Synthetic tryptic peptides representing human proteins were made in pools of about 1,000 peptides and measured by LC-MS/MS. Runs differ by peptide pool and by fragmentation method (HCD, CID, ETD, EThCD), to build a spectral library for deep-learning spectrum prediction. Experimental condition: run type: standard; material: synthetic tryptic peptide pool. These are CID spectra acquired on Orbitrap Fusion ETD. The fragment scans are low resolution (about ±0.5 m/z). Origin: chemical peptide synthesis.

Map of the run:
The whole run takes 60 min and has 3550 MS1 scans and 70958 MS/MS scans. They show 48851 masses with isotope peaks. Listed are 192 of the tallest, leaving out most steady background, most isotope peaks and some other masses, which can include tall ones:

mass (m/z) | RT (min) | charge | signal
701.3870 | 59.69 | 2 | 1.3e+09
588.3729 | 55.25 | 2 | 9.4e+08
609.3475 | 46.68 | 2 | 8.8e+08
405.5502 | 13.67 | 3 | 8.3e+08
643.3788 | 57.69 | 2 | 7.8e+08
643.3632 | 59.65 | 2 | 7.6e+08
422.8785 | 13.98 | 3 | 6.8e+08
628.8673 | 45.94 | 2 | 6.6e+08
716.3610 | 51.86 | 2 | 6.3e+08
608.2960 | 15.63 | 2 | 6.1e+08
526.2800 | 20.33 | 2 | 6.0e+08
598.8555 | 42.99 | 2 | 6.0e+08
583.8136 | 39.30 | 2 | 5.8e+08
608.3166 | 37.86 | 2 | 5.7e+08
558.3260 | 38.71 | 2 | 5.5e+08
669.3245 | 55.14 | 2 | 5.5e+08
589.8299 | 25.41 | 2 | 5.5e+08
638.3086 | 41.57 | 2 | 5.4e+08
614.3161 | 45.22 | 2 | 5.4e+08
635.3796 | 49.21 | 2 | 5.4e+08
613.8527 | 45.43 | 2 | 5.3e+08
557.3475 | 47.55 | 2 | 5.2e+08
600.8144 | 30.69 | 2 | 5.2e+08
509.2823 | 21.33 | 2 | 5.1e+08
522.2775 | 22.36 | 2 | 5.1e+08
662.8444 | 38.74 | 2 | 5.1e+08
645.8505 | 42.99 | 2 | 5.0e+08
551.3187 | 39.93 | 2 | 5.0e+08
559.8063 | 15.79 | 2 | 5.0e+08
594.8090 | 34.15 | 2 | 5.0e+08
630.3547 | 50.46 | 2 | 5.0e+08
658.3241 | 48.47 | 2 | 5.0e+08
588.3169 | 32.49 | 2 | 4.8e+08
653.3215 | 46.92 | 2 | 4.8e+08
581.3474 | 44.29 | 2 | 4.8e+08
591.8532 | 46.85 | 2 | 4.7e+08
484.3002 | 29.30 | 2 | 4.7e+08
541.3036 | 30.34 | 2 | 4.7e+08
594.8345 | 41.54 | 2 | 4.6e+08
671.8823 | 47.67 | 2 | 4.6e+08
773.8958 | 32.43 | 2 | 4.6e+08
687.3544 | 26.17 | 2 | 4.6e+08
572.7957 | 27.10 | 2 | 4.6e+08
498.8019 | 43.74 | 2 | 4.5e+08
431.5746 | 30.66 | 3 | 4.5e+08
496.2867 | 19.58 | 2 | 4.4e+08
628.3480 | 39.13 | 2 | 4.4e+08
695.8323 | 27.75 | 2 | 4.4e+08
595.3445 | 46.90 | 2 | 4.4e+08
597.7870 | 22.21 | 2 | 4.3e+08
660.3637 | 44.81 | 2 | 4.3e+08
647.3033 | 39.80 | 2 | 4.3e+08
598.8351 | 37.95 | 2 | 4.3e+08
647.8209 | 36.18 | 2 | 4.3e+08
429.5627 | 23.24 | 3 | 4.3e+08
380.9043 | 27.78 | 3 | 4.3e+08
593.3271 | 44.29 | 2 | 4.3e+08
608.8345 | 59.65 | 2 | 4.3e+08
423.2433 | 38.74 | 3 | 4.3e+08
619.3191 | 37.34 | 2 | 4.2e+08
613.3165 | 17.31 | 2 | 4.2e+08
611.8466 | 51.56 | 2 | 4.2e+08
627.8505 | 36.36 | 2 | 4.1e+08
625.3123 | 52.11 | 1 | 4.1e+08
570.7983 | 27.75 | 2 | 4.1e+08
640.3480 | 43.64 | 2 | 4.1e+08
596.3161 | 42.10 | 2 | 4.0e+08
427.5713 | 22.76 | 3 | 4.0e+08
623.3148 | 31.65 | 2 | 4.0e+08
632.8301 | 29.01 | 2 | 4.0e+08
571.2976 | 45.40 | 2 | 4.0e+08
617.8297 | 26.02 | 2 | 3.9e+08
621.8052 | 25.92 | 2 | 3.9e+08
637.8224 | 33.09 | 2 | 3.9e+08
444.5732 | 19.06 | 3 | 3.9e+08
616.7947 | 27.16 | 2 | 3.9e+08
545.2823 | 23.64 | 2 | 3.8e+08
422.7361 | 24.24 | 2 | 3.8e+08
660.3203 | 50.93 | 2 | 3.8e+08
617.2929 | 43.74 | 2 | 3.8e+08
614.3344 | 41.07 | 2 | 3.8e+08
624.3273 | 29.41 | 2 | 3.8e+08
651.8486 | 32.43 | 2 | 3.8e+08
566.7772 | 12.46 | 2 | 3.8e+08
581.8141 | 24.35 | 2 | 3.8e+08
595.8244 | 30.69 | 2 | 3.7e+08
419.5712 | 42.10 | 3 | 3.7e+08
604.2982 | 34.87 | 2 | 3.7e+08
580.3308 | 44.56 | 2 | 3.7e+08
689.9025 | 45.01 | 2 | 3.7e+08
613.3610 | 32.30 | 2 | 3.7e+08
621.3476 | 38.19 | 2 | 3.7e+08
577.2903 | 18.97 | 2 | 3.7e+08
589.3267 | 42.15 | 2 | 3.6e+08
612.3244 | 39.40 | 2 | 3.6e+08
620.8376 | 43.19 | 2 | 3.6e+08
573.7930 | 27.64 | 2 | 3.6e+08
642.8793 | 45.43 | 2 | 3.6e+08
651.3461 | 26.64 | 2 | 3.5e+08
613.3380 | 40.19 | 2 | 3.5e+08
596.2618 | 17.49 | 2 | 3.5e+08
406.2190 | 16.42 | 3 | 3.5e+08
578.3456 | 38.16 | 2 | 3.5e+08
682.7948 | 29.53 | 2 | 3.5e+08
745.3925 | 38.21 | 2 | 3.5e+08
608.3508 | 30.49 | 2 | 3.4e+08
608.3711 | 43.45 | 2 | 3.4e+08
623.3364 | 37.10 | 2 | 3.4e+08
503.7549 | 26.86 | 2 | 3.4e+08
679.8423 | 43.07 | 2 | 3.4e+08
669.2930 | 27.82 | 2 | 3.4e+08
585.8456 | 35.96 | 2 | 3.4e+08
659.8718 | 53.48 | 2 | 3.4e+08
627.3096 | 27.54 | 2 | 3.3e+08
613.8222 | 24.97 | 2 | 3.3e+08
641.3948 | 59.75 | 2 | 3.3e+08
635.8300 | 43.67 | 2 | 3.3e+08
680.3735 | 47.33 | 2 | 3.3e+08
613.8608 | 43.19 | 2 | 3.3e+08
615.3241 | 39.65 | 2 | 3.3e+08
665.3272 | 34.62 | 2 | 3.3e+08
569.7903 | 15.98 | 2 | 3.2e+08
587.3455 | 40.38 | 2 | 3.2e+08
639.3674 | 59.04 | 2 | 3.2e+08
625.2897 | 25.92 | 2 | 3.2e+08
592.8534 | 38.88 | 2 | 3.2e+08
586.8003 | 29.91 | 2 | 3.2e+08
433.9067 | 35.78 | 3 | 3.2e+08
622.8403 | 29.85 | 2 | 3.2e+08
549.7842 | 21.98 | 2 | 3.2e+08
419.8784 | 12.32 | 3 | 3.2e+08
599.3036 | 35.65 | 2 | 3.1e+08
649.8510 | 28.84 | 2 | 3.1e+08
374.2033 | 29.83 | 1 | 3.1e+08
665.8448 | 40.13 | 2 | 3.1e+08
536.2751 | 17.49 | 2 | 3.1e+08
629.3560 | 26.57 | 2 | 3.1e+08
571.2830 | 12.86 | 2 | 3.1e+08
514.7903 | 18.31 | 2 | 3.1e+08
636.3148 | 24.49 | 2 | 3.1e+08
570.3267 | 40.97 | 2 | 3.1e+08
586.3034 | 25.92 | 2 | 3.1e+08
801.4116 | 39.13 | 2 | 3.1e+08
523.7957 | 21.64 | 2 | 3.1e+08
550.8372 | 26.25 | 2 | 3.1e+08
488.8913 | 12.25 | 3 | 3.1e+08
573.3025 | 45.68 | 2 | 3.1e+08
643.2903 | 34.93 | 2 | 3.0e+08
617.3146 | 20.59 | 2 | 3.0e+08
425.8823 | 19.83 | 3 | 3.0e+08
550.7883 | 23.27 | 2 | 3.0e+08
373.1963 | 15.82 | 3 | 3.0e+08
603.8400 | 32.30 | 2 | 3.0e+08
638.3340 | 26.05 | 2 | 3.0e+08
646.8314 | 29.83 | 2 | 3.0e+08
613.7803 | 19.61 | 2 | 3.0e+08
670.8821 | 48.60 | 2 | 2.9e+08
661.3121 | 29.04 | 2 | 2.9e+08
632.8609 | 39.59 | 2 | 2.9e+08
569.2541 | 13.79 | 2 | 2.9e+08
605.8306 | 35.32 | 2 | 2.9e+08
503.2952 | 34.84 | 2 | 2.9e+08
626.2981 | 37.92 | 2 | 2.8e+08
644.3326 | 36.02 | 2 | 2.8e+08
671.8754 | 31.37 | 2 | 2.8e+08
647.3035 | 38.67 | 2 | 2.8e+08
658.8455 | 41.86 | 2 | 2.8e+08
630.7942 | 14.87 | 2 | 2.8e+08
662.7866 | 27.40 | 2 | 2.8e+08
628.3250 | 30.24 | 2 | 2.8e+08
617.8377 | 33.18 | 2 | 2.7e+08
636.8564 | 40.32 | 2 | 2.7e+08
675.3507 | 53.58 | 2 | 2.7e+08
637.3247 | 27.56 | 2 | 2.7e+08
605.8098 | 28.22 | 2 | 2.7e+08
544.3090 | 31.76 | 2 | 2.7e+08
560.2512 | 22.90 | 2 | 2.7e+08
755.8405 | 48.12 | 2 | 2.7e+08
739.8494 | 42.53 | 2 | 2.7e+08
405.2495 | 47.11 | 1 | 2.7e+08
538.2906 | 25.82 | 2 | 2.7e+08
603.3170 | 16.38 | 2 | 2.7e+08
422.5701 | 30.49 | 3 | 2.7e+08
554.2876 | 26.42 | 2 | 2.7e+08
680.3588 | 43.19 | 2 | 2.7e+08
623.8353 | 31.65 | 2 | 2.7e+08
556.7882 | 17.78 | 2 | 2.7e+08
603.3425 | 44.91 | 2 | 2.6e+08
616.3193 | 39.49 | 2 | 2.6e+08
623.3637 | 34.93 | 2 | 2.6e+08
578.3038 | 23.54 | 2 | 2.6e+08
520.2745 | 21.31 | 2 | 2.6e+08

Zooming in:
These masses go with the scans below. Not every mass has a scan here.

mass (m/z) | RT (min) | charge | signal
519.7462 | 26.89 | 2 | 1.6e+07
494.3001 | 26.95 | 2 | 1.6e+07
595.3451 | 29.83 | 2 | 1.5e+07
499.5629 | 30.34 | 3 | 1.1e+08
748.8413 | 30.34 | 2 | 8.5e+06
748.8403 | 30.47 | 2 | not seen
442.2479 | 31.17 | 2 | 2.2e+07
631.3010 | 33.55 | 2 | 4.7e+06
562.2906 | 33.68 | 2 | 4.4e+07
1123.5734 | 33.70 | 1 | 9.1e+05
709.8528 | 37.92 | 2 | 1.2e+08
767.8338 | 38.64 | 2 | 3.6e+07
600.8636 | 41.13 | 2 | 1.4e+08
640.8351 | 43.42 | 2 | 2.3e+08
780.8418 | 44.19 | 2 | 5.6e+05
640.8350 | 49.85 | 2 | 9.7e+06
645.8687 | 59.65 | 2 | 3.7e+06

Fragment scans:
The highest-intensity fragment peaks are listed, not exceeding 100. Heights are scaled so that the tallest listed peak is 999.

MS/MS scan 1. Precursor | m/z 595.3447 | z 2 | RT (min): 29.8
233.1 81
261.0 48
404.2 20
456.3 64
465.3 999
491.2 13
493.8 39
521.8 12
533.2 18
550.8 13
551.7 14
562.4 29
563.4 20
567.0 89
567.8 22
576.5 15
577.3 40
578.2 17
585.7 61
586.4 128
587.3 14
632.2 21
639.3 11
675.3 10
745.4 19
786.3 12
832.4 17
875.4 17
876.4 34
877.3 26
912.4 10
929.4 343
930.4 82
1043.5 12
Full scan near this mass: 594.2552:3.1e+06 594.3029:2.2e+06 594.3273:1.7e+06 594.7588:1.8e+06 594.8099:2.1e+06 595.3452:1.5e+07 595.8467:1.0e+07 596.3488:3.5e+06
Interpreted peaks: 404.2 -> y3 +KEK; 533.2 -> y4 +E; 632.2 -> y5 +V; 929.4 -> y8 +PSL; 465.3 -> y8++; 261.0 -> b2 +FI; 786.3 -> b7; 1043.5 -> b9 +KE; 456.3 -> y8-H2O++; 639.3 -> b6-H2O; 233.1 -> a2; 586.4 -> precursor-H2O++; 930.4 -> y8 isotope
Match: FIPSLVEKEK (confident, 99%)

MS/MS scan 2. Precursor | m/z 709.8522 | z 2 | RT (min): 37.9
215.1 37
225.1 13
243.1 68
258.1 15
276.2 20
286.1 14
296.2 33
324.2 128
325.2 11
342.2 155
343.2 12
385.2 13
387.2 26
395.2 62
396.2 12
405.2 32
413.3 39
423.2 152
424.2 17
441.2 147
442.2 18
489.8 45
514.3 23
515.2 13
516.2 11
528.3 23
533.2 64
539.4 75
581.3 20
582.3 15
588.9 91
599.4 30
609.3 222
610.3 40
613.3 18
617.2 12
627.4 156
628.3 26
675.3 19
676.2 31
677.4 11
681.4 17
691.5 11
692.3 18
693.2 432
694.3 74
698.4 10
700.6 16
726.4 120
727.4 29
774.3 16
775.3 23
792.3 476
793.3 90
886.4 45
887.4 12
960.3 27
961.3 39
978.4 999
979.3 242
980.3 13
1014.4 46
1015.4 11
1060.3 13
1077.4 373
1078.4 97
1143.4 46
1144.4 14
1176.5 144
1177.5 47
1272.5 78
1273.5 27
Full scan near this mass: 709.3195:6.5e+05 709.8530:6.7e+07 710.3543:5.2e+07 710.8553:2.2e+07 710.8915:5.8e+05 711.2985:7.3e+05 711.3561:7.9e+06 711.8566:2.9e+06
Interpreted peaks: 405.2 -> y3 +EEK; 533.2 -> y4 +Q; 693.2 -> y5 +C(+57.02); 792.3 -> y6 +V; 978.4 -> y7 +W; 489.8 -> y7++; 1077.4 -> y8 +V; 539.4 -> y8++; 1176.5 -> y9 +V; 588.9 -> y9++; 243.1 -> b2 +EI; 342.2 -> b3 +V; 441.2 -> b4 +V; 627.4 -> b5 +W; 726.4 -> b6 +V; 886.4 -> b7 +C(+57.02); 1014.4 -> b8 +Q; 1143.4 -> b9 +E; 1272.5 -> b10 +E; 387.2 -> y3-H2O; 676.2 -> y5-NH3; 775.3 -> y6-NH3; 960.3 -> y7-H2O; 961.3 -> y7-NH3; 324.2 -> b3-H2O; 423.2 -> b4-H2O; 609.3 -> b5-H2O; 215.1 -> a2; 413.3 -> a4; 599.4 -> a5; 424.2 -> b4-H2O isotope; 442.2 -> b4 isotope; 610.3 -> b5-H2O isotope; 628.3 -> b5 isotope; 677.4 -> y5-NH3 isotope; 694.3 -> y5 isotope; 727.4 -> b6 isotope; 793.3 -> y6 isotope; 887.4 -> b7 isotope; 979.3 -> y7 isotope; 1015.4 -> b8 isotope; 1078.4 -> y8 isotope; 1144.4 -> b9 isotope; 1177.5 -> y9 isotope; 1273.5 -> b10 isotope
Match: EIVVWVC(+57.02)QEEK (confident, 99%)

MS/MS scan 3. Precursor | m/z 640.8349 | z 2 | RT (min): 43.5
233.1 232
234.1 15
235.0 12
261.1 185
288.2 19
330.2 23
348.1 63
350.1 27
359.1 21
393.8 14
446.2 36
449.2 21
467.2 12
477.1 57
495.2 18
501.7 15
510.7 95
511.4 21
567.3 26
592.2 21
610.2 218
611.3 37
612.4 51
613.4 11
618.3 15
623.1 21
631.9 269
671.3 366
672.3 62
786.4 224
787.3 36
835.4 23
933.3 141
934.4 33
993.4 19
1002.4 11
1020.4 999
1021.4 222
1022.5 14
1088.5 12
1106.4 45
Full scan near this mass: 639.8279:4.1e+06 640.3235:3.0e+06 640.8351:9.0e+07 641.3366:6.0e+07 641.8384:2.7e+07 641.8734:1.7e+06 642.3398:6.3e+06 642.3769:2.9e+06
Interpreted peaks: 288.2 -> y2 +LR; 359.1 -> y3 +A; 446.2 -> y4 +S; 671.3 -> y6 +PQ; 786.4 -> y7 +D; 933.3 -> y8 +F; 1020.4 -> y9 +S; 510.7 -> y9++; 567.3 -> y10++ +I; 261.1 -> b2 +FI; 348.1 -> b3 +S; 495.2 -> b4 +F; 610.2 -> b5 +D; 835.4 -> b7 +PQ; 993.4 -> b9 +SA; 1106.4 -> b10 +L; 1002.4 -> y9-H2O; 330.2 -> b3-H2O; 477.1 -> b4-H2O; 592.2 -> b5-H2O; 1088.5 -> b10-H2O; 233.1 -> a2; 631.9 -> precursor-H2O++; 611.3 -> b5 isotope; 672.3 -> y6 isotope; 787.3 -> y7 isotope; 934.4 -> y8 isotope; 1021.4 -> y9 isotope
Match: FISFDPQSALR (confident, 99%)

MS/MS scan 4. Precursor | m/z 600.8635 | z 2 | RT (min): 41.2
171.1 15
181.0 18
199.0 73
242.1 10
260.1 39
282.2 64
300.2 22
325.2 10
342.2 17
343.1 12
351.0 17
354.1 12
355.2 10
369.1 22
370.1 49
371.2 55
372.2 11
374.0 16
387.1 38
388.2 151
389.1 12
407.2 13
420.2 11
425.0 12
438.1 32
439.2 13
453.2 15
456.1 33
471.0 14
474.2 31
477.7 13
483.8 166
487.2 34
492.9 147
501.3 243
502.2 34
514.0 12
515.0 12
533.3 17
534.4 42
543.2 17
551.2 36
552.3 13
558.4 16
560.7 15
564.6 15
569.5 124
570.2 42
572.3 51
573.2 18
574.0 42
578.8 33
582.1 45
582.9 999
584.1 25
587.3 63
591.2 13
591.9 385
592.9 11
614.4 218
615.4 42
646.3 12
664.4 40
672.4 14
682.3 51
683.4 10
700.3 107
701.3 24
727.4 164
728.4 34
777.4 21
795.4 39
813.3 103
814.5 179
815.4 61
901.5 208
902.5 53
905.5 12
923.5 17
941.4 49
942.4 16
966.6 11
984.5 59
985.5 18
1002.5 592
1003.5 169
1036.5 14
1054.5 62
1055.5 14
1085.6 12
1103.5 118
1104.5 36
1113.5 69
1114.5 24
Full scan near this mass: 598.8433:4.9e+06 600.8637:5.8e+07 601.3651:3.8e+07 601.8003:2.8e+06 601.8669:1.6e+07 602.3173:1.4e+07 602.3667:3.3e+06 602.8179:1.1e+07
Interpreted peaks: 260.1 -> y2 +LK; 388.2 -> y3 +Q; 501.3 -> y4 +I; 614.4 -> y5 +L; 727.4 -> y6 +L; 814.5 -> y7 +S; 901.5 -> y8 +S; 1002.5 -> y9 +T; 1103.5 -> y10 +T; 199.0 -> b2 +PT; 387.1 -> b4 +TS; 474.2 -> b5 +S; 587.3 -> b6 +L; 700.3 -> b7 +L; 813.3 -> b8 +I; 941.4 -> b9 +Q; 1054.5 -> b10 +L; 371.2 -> y3-NH3; 984.5 -> y9-H2O; 492.9 -> y9-H2O++; 282.2 -> b3-H2O; 369.1 -> b4-H2O; 456.1 -> b5-H2O; 682.3 -> b7-H2O; 795.4 -> b8-H2O; 591.9 -> precursor-H2O++; 372.2 -> y3-NH3 isotope; 389.1 -> y3 isotope; 502.2 -> y4 isotope; 615.4 -> y5 isotope; 683.4 -> b7-H2O isotope; 701.3 -> b7 isotope; 728.4 -> y6 isotope; 815.4 -> y7 isotope; 902.5 -> y8 isotope; 942.4 -> b9 isotope; 1003.5 -> y9 isotope; 1055.5 -> b10 isotope; 1104.5 -> y10 isotope
Match: PTTSSLLIQLK (confident, 99%)

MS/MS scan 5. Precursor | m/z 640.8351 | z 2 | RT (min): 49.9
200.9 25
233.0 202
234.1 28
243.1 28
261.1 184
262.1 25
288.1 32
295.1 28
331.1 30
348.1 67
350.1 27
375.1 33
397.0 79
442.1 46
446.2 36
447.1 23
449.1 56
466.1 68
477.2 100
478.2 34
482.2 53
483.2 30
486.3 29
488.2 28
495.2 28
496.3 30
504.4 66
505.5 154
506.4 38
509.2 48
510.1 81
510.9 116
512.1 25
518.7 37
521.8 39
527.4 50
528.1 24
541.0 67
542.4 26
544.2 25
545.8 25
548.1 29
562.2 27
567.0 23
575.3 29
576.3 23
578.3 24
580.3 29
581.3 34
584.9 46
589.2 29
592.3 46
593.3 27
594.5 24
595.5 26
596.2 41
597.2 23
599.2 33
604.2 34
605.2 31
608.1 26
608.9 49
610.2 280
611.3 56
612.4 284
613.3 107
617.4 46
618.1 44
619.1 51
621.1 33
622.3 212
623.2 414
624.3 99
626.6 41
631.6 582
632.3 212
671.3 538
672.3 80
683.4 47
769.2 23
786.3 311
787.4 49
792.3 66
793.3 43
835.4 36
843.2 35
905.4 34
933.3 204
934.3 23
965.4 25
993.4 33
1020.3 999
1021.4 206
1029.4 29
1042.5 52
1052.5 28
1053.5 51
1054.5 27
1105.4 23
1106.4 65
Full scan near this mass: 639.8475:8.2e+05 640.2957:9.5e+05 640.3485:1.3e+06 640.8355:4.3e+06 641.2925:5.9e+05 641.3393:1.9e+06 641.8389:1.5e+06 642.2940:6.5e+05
The same precursor as scan 3, but 6 min later. Shared peaks include that scan's b10, y2, y4, y6, y7, y8, y9 and y9++.
Interpreted peaks: 288.1 -> y2 +LR; 446.2 -> y4 +SA; 671.3 -> y6 +PQ; 786.3 -> y7 +D; 933.3 -> y8 +F; 1020.3 -> y9 +S; 510.9 -> y9++; 261.1 -> b2 +FI; 348.1 -> b3 +S; 495.2 -> b4 +F; 610.2 -> b5 +D; 993.4 -> b9; 1106.4 -> b10 +L; 243.1 -> b2-H2O; 477.2 -> b4-H2O; 233.0 -> a2; 631.6 -> precursor-H2O++; 478.2 -> b4-H2O isotope; 611.3 -> b5 isotope; 672.3 -> y6 isotope; 787.4 -> y7 isotope; 934.3 -> y8 isotope; 1021.4 -> y9 isotope
Match: FISFDPQSALR (confident, 99%)

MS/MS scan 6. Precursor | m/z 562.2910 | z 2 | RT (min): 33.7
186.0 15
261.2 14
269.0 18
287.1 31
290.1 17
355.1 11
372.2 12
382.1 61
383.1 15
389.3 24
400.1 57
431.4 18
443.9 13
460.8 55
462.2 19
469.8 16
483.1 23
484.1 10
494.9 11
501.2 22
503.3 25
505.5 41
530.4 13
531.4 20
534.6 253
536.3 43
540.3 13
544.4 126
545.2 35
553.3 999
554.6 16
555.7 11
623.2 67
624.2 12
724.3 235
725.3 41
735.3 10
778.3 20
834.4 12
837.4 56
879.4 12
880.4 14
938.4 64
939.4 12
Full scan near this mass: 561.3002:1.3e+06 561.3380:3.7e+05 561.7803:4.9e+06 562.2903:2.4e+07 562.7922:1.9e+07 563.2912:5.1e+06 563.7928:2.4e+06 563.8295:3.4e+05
Interpreted peaks: 389.3 -> y3 +VDR; 536.3 -> y4 +F; 623.2 -> y5 +S; 724.3 -> y6 +T; 837.4 -> y7 +I; 938.4 -> y8 +T; 287.1 -> b3 +ANT; 400.1 -> b4 +I; 501.2 -> b5 +T; 460.8 -> y8-H2O++; 382.1 -> b4-H2O; 483.1 -> b5-H2O; 553.3 -> precursor-H2O++; 624.2 -> y5 isotope; 725.3 -> y6 isotope; 939.4 -> y8 isotope
Match: ANTITSFVDR (confident, 99%)

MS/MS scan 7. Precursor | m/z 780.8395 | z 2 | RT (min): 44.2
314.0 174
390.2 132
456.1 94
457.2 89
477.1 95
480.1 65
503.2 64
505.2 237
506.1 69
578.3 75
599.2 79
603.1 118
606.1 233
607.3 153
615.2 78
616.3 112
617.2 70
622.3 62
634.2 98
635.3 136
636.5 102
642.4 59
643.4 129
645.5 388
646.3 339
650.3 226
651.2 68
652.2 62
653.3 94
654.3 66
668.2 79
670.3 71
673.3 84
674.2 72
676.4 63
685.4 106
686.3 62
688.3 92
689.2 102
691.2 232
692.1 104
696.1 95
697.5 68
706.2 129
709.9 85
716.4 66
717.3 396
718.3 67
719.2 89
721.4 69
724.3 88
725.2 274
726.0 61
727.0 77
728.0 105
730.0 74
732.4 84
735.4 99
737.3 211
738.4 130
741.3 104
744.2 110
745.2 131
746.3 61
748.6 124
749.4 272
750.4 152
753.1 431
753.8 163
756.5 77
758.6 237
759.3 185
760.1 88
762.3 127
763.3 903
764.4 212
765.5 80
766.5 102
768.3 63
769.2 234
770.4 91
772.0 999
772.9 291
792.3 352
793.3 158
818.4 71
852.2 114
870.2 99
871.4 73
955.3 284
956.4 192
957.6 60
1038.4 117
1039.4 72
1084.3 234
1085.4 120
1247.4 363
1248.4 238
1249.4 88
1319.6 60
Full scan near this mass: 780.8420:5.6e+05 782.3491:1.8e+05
Interpreted peaks: 390.2 -> y3 +SQR; 505.2 -> y4 +D; 691.2 -> y5 +W; 792.3 -> y6 +T; 955.3 -> y7 +Y; 1084.3 -> y8 +E; 1247.4 -> y9 +Y; 717.3 -> y10++ +W; 314.0 -> b2 +(+26.02)-TW; 477.1 -> b3 +Y; 606.1 -> b4 +E; 769.2 -> b5 +Y; 870.2 -> b6 +T; 852.2 -> b6-H2O; 1038.4 -> b7-H2O; 741.3 -> a5; 772.0 -> precursor-H2O++; 506.1 -> y4 isotope; 692.1 -> y5 isotope; 770.4 -> b5 isotope; 793.3 -> y6 isotope; 956.4 -> y7 isotope; 1039.4 -> b7-H2O isotope; 1085.4 -> y8 isotope; 1248.4 -> y9 isotope
Match: (+26.02)-TWYEYTWDSQR (probable, 85%)

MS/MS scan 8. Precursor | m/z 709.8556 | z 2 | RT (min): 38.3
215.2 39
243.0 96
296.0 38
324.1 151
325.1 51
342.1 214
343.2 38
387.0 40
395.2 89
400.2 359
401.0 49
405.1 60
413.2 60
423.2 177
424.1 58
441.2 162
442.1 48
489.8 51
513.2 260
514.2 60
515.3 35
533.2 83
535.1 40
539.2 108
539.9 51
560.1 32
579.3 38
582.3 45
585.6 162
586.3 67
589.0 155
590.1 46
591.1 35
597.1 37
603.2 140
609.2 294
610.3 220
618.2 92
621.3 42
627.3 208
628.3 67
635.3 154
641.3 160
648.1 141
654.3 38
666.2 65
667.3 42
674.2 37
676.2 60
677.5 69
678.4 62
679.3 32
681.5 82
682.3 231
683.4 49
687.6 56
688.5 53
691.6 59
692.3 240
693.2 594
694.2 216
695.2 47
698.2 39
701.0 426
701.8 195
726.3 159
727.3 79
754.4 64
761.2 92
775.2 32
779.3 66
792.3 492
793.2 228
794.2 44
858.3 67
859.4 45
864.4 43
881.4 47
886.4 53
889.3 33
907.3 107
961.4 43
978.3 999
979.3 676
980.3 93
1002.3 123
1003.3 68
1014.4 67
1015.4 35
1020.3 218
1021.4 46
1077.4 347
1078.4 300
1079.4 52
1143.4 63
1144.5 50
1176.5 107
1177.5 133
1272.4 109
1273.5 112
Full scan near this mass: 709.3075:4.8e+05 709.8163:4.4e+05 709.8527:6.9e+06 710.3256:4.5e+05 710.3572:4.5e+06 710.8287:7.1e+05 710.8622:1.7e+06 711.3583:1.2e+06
Same precursor as scan 2 and at about the same time. The peaks in common include scan 2's y4, y5, y6, y7, y8, y8++, y9 and y9++.
Interpreted peaks: 405.1 -> y3 +EEK; 533.2 -> y4 +Q; 693.2 -> y5 +C(+57.02); 792.3 -> y6 +V; 978.3 -> y7 +W; 1077.4 -> y8 +V; 539.2 -> y8++; 1176.5 -> y9 +V; 589.0 -> y9++; 243.0 -> b2 +EI; 342.1 -> b3 +V; 441.2 -> b4 +V; 627.3 -> b5 +W; 726.3 -> b6 +V; 886.4 -> b7 +C(+57.02); 1014.4 -> b8 +Q; 1143.4 -> b9 +E; 1272.4 -> b10 +E; 676.2 -> y5-NH3; 775.2 -> y6-NH3; 961.4 -> y7-NH3; 324.1 -> b3-H2O; 423.2 -> b4-H2O; 609.2 -> b5-H2O; 413.2 -> a4; 858.3 -> a7; 701.0 -> precursor-H2O++; 424.1 -> b4-H2O isotope; 442.1 -> b4 isotope; 628.3 -> b5 isotope; 694.2 -> y5 isotope; 727.3 -> b6 isotope; 793.2 -> y6 isotope; 979.3 -> y7 isotope; 1015.4 -> b8 isotope; 1078.4 -> y8 isotope; 1144.5 -> b9 isotope
Match: EIVVWVC(+57.02)QEEK (confident, 99%)

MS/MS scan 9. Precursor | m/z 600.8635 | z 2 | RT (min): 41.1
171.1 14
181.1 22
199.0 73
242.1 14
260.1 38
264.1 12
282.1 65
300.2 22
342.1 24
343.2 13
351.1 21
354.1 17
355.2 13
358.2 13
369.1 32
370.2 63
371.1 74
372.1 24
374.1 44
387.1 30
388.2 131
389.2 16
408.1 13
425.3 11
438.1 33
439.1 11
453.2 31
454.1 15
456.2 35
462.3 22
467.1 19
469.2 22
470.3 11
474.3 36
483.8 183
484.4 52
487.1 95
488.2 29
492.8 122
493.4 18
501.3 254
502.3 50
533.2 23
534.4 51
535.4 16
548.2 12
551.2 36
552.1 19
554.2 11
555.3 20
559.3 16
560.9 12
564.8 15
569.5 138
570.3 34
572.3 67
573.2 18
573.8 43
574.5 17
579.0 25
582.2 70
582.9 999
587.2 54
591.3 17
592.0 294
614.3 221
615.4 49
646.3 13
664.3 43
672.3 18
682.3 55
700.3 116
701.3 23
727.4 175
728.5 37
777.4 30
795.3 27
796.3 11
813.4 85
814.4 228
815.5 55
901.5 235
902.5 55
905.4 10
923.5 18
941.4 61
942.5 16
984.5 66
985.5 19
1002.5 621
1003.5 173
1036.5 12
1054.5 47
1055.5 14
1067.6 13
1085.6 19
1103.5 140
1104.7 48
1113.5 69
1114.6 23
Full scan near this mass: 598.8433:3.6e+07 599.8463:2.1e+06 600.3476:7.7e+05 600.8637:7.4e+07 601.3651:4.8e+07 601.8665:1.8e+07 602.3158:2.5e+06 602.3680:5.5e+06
The same precursor as scan 4 and at about the same time. The peaks in common include that scan's y3, y4, y5, y6, y7, y8, y9 and y10.
Interpreted peaks: 260.1 -> y2 +LK; 388.2 -> y3 +Q; 501.3 -> y4 +I; 614.3 -> y5 +L; 727.4 -> y6 +L; 814.4 -> y7 +S; 901.5 -> y8 +S; 1002.5 -> y9 +T; 1103.5 -> y10 +T; 199.0 -> b2 +PT; 300.2 -> b3 +T; 387.1 -> b4 +S; 474.3 -> b5 +S; 587.2 -> b6 +L; 700.3 -> b7 +L; 813.4 -> b8 +I; 941.4 -> b9 +Q; 1054.5 -> b10 +L; 371.1 -> y3-NH3; 984.5 -> y9-H2O; 492.8 -> y9-H2O++; 181.1 -> b2-H2O; 282.1 -> b3-H2O; 369.1 -> b4-H2O; 456.2 -> b5-H2O; 682.3 -> b7-H2O; 795.3 -> b8-H2O; 592.0 -> precursor-H2O++; 372.1 -> y3-NH3 isotope; 389.2 -> y3 isotope; 502.3 -> y4 isotope; 615.4 -> y5 isotope; 701.3 -> b7 isotope; 728.5 -> y6 isotope; 796.3 -> b8-H2O isotope; 815.5 -> y7 isotope; 902.5 -> y8 isotope; 942.5 -> b9 isotope; 985.5 -> y9-H2O isotope; 1003.5 -> y9 isotope; 1055.5 -> b10 isotope; 1104.7 -> y10 isotope
Match: PTTSSLLIQLK (confident, 99%)

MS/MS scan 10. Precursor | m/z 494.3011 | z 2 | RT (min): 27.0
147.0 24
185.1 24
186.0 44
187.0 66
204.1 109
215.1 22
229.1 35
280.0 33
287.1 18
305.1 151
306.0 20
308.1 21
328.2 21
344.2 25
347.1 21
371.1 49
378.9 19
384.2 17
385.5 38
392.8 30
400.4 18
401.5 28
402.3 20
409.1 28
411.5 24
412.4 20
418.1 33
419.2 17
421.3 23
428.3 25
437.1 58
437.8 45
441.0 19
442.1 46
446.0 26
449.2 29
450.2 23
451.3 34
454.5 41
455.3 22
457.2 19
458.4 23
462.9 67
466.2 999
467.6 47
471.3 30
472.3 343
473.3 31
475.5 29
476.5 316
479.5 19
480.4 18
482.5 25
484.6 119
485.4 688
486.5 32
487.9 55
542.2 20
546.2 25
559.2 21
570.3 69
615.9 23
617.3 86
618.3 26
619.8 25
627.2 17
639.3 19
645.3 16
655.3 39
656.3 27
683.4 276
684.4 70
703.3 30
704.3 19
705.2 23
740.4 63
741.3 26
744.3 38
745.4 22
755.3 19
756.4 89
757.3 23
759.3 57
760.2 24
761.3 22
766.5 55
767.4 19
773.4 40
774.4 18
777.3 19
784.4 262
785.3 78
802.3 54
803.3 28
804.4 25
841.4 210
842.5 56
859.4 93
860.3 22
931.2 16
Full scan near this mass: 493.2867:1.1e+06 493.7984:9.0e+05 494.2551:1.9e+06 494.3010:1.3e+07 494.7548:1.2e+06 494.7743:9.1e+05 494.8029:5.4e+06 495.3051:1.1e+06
Interpreted peaks: 147.0 -> y1 +K; 204.1 -> y2 +G; 305.1 -> y3 +T; 418.1 -> y4 +L; 546.2 -> y6 +GA; 617.3 -> y7 +A; 773.4 -> y8 +R; 215.1 -> b2 +TI; 371.1 -> b3 +R; 570.3 -> b6 +AGA; 683.4 -> b7 +L; 784.4 -> b8 +T; 841.4 -> b9 +G; 186.0 -> y2-H2O; 472.3 -> y5-NH3; 766.5 -> b8-H2O; 756.4 -> y8-NH3 or a8; 485.4 -> precursor-H2O++; 473.3 -> y5-NH3 isotope; 618.3 -> y7 isotope; 684.4 -> b7 isotope; 774.4 -> y8 isotope; 785.3 -> b8 isotope; 842.5 -> b9 isotope
Match: TIRAGALTGK (confident, 99%)

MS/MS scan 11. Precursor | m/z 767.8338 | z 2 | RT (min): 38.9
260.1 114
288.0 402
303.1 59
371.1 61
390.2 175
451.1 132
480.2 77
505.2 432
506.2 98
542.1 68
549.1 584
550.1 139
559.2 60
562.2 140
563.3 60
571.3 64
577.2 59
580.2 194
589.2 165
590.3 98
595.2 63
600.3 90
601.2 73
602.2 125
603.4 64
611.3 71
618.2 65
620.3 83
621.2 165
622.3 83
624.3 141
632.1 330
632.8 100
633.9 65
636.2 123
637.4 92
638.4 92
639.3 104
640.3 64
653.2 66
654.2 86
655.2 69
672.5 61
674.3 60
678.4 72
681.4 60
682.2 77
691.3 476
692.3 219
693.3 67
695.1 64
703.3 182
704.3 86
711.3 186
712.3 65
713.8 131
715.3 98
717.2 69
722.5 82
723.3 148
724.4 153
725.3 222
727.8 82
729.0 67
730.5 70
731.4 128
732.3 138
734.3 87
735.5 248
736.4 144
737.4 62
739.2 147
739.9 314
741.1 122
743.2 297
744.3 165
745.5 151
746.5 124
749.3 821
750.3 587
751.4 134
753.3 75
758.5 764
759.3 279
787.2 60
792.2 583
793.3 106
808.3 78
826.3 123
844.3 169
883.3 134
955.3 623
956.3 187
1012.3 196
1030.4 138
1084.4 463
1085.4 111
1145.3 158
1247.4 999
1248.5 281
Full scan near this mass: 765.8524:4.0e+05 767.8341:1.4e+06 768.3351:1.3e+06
Compared with scan 7, the neutral mass is about 26.01 Da lighter. Shared peaks include scan 7's y3, y4, y5, y6, y7, y8, y9 and y10++. Shifted by that mass: scan 7's b2 to 288.0, b3 to 451.1, b4 to 580.2, b5 to 743.2, b6 to 844.3.
Interpreted peaks: 303.1 -> y2 +QR; 390.2 -> y3 +S; 505.2 -> y4 +D; 691.3 -> y5 +W; 792.2 -> y6 +T; 955.3 -> y7 +Y; 1084.4 -> y8 +E; 1247.4 -> y9 +Y; 624.3 -> y9++; 717.2 -> y10++ +W; 288.0 -> b2 +TW; 451.1 -> b3 +Y; 580.2 -> b4 +E; 743.2 -> b5 +Y; 844.3 -> b6 +T; 1030.4 -> b7 +W; 1145.3 -> b8 +D; 674.3 -> y5-NH3; 562.2 -> b4-H2O; 725.3 -> b5-H2O; 826.3 -> b6-H2O; 1012.3 -> b7-H2O; 260.1 -> a2; 758.5 -> precursor-H2O++; 506.2 -> y4 isotope; 563.3 -> b4-H2O isotope; 692.3 -> y5 isotope; 744.3 -> b5 isotope; 793.3 -> y6 isotope; 956.3 -> y7 isotope; 1085.4 -> y8 isotope; 1248.5 -> y9 isotope
Match: TWYEYTWDSQR (confident, 99%)

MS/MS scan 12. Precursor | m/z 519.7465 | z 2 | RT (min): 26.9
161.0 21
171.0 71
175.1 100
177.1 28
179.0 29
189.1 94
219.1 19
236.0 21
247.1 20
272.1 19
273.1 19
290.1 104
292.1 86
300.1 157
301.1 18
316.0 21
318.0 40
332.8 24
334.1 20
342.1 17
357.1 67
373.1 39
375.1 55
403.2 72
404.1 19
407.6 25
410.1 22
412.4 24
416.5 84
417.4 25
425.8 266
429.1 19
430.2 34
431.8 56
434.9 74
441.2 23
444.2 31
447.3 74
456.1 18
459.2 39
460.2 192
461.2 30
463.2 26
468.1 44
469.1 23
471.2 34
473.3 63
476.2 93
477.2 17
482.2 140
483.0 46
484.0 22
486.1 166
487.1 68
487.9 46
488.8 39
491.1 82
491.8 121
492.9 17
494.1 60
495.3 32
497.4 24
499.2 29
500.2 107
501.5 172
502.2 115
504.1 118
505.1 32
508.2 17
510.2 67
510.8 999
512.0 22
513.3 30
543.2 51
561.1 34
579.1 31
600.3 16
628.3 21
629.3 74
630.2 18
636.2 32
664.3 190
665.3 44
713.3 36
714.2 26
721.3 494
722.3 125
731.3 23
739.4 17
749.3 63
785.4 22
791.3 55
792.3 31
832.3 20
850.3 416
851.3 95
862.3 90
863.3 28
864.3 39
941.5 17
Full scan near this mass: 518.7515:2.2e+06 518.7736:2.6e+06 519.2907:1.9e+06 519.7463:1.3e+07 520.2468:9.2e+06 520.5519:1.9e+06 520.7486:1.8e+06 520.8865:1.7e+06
Interpreted peaks: 175.1 -> y1 +R; 403.2 -> y3 +LD; 460.2 -> y4 +G; 664.3 -> y6 +FG; 721.3 -> y7 +G; 850.3 -> y8 +E; 425.8 -> y8++; 476.2 -> y9++ +T; 189.1 -> b2 +ST; 318.0 -> b3 +E; 375.1 -> b4 +G; 579.1 -> b6 +FG; 636.2 -> b7 +G; 749.3 -> b8 +L; 864.3 -> b9 +D; 499.2 -> y5-H2O; 500.2 -> y5-NH3; 171.0 -> b2-H2O; 300.1 -> b3-H2O; 357.1 -> b4-H2O; 504.1 -> b5-H2O; 561.1 -> b6-H2O; 731.3 -> b8-H2O; 290.1 -> y2 or a3; 510.8 -> precursor-H2O++; 404.1 -> y3 isotope; 461.2 -> y4 isotope; 505.1 -> b5-H2O isotope; 665.3 -> y6 isotope; 722.3 -> y7 isotope; 851.3 -> y8 isotope
Match: STEGFGGLDR (confident, 99%)

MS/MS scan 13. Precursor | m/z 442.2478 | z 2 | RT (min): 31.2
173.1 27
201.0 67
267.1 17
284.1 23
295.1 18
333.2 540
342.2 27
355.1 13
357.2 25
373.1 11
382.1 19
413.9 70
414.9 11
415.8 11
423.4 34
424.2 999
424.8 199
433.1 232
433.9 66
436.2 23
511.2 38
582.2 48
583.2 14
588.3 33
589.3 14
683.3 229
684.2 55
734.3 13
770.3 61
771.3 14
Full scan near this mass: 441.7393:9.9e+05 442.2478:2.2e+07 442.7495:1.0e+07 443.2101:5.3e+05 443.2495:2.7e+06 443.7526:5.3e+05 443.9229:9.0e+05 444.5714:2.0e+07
Interpreted peaks: 511.2 -> y4; 582.2 -> y5 +A; 683.3 -> y6 +T; 342.2 -> y6++; 770.3 -> y7 +S; 201.0 -> b2 +IS; 373.1 -> b4 +TA; 333.2 -> y6-H2O++; 284.1 -> b3-H2O; 355.1 -> b4-H2O; 173.1 -> a2; 433.1 -> precursor-H2O++; 583.2 -> y5 isotope; 684.2 -> y6 isotope; 771.3 -> y7 isotope
Match: ISTAEILH (confident, 99%)

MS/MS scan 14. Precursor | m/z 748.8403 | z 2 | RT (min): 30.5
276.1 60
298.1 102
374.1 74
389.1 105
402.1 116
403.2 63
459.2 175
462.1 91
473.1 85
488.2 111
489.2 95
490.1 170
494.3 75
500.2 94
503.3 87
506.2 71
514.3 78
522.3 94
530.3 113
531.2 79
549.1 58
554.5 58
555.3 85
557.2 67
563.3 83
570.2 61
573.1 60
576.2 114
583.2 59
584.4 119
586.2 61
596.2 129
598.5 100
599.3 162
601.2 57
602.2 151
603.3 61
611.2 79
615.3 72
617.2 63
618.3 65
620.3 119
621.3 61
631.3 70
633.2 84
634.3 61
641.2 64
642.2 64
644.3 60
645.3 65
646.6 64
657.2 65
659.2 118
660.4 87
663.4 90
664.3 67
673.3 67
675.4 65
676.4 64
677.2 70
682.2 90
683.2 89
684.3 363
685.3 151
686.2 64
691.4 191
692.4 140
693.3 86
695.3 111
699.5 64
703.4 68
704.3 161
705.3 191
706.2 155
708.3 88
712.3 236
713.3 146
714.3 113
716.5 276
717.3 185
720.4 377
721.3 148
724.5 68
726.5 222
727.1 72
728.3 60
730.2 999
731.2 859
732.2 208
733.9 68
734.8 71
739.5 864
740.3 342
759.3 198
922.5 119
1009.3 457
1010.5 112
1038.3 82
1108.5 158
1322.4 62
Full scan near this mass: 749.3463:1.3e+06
Interpreted peaks: 459.2 -> y3 +FHR; 596.2 -> y4 +H; 759.3 -> y5 +Y; 922.5 -> y6 +Y; 1009.3 -> y7 +S; 1108.5 -> y8 +V; 611.2 -> y9++ +L; 691.4 -> y10++ +C(+57.02); 276.1 -> b2 +DC(+57.02); 389.1 -> b3 +L; 488.2 -> b4 +V; 1038.3 -> b8; 1322.4 -> b10 +FH; 557.2 -> b5-H2O; 739.5 -> precursor-H2O++; 1010.5 -> y7 isotope
Match: DC(+57.02)LVSYYHFHR (confident, 99%)

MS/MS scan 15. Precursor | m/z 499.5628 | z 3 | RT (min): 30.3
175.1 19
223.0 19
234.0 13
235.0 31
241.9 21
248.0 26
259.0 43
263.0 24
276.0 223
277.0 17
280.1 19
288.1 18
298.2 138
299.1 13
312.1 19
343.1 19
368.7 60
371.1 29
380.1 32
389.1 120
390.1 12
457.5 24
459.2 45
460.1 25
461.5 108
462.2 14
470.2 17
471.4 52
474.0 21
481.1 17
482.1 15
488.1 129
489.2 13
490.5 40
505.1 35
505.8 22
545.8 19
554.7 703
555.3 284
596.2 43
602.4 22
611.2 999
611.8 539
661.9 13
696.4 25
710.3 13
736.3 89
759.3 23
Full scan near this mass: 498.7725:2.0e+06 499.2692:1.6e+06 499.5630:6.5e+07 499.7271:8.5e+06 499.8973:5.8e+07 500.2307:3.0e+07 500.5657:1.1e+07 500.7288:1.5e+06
The same neutral mass as scan 14, in a different charge state and at about the same time. Recurring here: scan 14's b2, b3, b4, y3, y4, y5 and y9++.
Interpreted peaks: 459.2 -> y3 +FHR; 596.2 -> y4 +H; 759.3 -> y5 +Y; 380.1 -> y5++; 505.1 -> y7++ +SY; 554.7 -> y8++ +V; 611.2 -> y9++ +L; 276.0 -> b2 +DC(+57.02); 389.1 -> b3 +L; 488.1 -> b4 +V; 602.4 -> y9-H2O++; 248.0 -> a2; 461.5 -> y10+++ or y6++; 390.1 -> b3 isotope; 489.2 -> b4 isotope
Match: DC(+57.02)LVSYYHFHR (confident, 99%)

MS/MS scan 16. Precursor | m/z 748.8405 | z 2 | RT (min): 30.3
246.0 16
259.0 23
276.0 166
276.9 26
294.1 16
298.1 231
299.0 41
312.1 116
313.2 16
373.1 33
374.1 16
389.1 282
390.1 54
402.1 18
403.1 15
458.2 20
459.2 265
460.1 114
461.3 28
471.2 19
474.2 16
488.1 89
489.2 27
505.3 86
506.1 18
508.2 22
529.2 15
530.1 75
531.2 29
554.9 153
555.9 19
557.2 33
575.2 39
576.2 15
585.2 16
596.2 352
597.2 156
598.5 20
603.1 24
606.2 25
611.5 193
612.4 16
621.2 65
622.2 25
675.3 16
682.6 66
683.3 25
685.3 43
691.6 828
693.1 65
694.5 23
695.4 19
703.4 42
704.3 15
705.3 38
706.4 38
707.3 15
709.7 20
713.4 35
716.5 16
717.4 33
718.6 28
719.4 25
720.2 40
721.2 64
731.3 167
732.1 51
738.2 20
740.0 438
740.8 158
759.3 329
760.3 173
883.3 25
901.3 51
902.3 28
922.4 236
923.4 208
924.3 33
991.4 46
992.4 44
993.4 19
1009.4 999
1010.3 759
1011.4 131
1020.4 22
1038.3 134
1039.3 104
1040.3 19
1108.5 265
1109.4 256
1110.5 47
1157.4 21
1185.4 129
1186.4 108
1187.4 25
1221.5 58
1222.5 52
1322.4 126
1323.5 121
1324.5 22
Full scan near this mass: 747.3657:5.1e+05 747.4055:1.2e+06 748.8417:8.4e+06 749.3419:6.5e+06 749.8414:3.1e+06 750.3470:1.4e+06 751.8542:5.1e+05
The same neutral mass as scan 15, at another charge and at about the same time. Recurring here: scan 15's b3, b4, y3, y4, y5, y7++, y8++ and y9++.
Interpreted peaks: 312.1 -> y2 +HR; 459.2 -> y3 +F; 596.2 -> y4 +H; 759.3 -> y5 +Y; 922.4 -> y6 +Y; 1009.4 -> y7 +S; 505.3 -> y7++; 1108.5 -> y8 +V; 554.9 -> y8++; 1221.5 -> y9 +L; 611.5 -> y9++; 691.6 -> y10++ +C(+57.02); 276.0 -> b2 +DC(+57.02); 389.1 -> b3 +L; 488.1 -> b4 +V; 575.2 -> b5 +S; 738.2 -> b6 +Y; 901.3 -> b7 +Y; 1038.3 -> b8 +H; 1185.4 -> b9 +F; 1322.4 -> b10 +H; 991.4 -> y7-H2O; 557.2 -> b5-H2O; 720.2 -> b6-H2O; 883.3 -> b7-H2O; 1020.4 -> b8-H2O; 1157.4 -> a9; 740.0 -> precursor-H2O++; 390.1 -> b3 isotope; 489.2 -> b4 isotope; 576.2 -> b5 isotope; 597.2 -> y4 isotope; 760.3 -> y5 isotope; 902.3 -> b7 isotope; 1010.3 -> y7 isotope; 1039.3 -> b8 isotope; 1186.4 -> b9 isotope; 1222.5 -> y9 isotope; 1323.5 -> b10 isotope
Match: DC(+57.02)LVSYYHFHR (confident, 99%)

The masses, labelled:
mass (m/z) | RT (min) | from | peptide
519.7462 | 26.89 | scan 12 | STEGFGGLDR
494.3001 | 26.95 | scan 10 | TIRAGALTGK
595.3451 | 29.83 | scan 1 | FIPSLVEKEK
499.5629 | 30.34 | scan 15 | DC(+57.02)LVSYYHFHR
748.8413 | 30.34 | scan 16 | DC(+57.02)LVSYYHFHR
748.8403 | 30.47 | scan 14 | DC(+57.02)LVSYYHFHR
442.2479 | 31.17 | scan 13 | ISTAEILH
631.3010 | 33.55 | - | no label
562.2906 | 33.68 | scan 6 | ANTITSFVDR
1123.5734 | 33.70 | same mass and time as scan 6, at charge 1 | ANTITSFVDR
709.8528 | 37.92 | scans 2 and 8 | EIVVWVC(+57.02)QEEK
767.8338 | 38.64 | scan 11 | TWYEYTWDSQR
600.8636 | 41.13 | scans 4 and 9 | PTTSSLLIQLK
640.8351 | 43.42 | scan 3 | FISFDPQSALR
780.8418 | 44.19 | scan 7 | (+26.02)-TWYEYTWDSQR
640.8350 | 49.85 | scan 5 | FISFDPQSALR
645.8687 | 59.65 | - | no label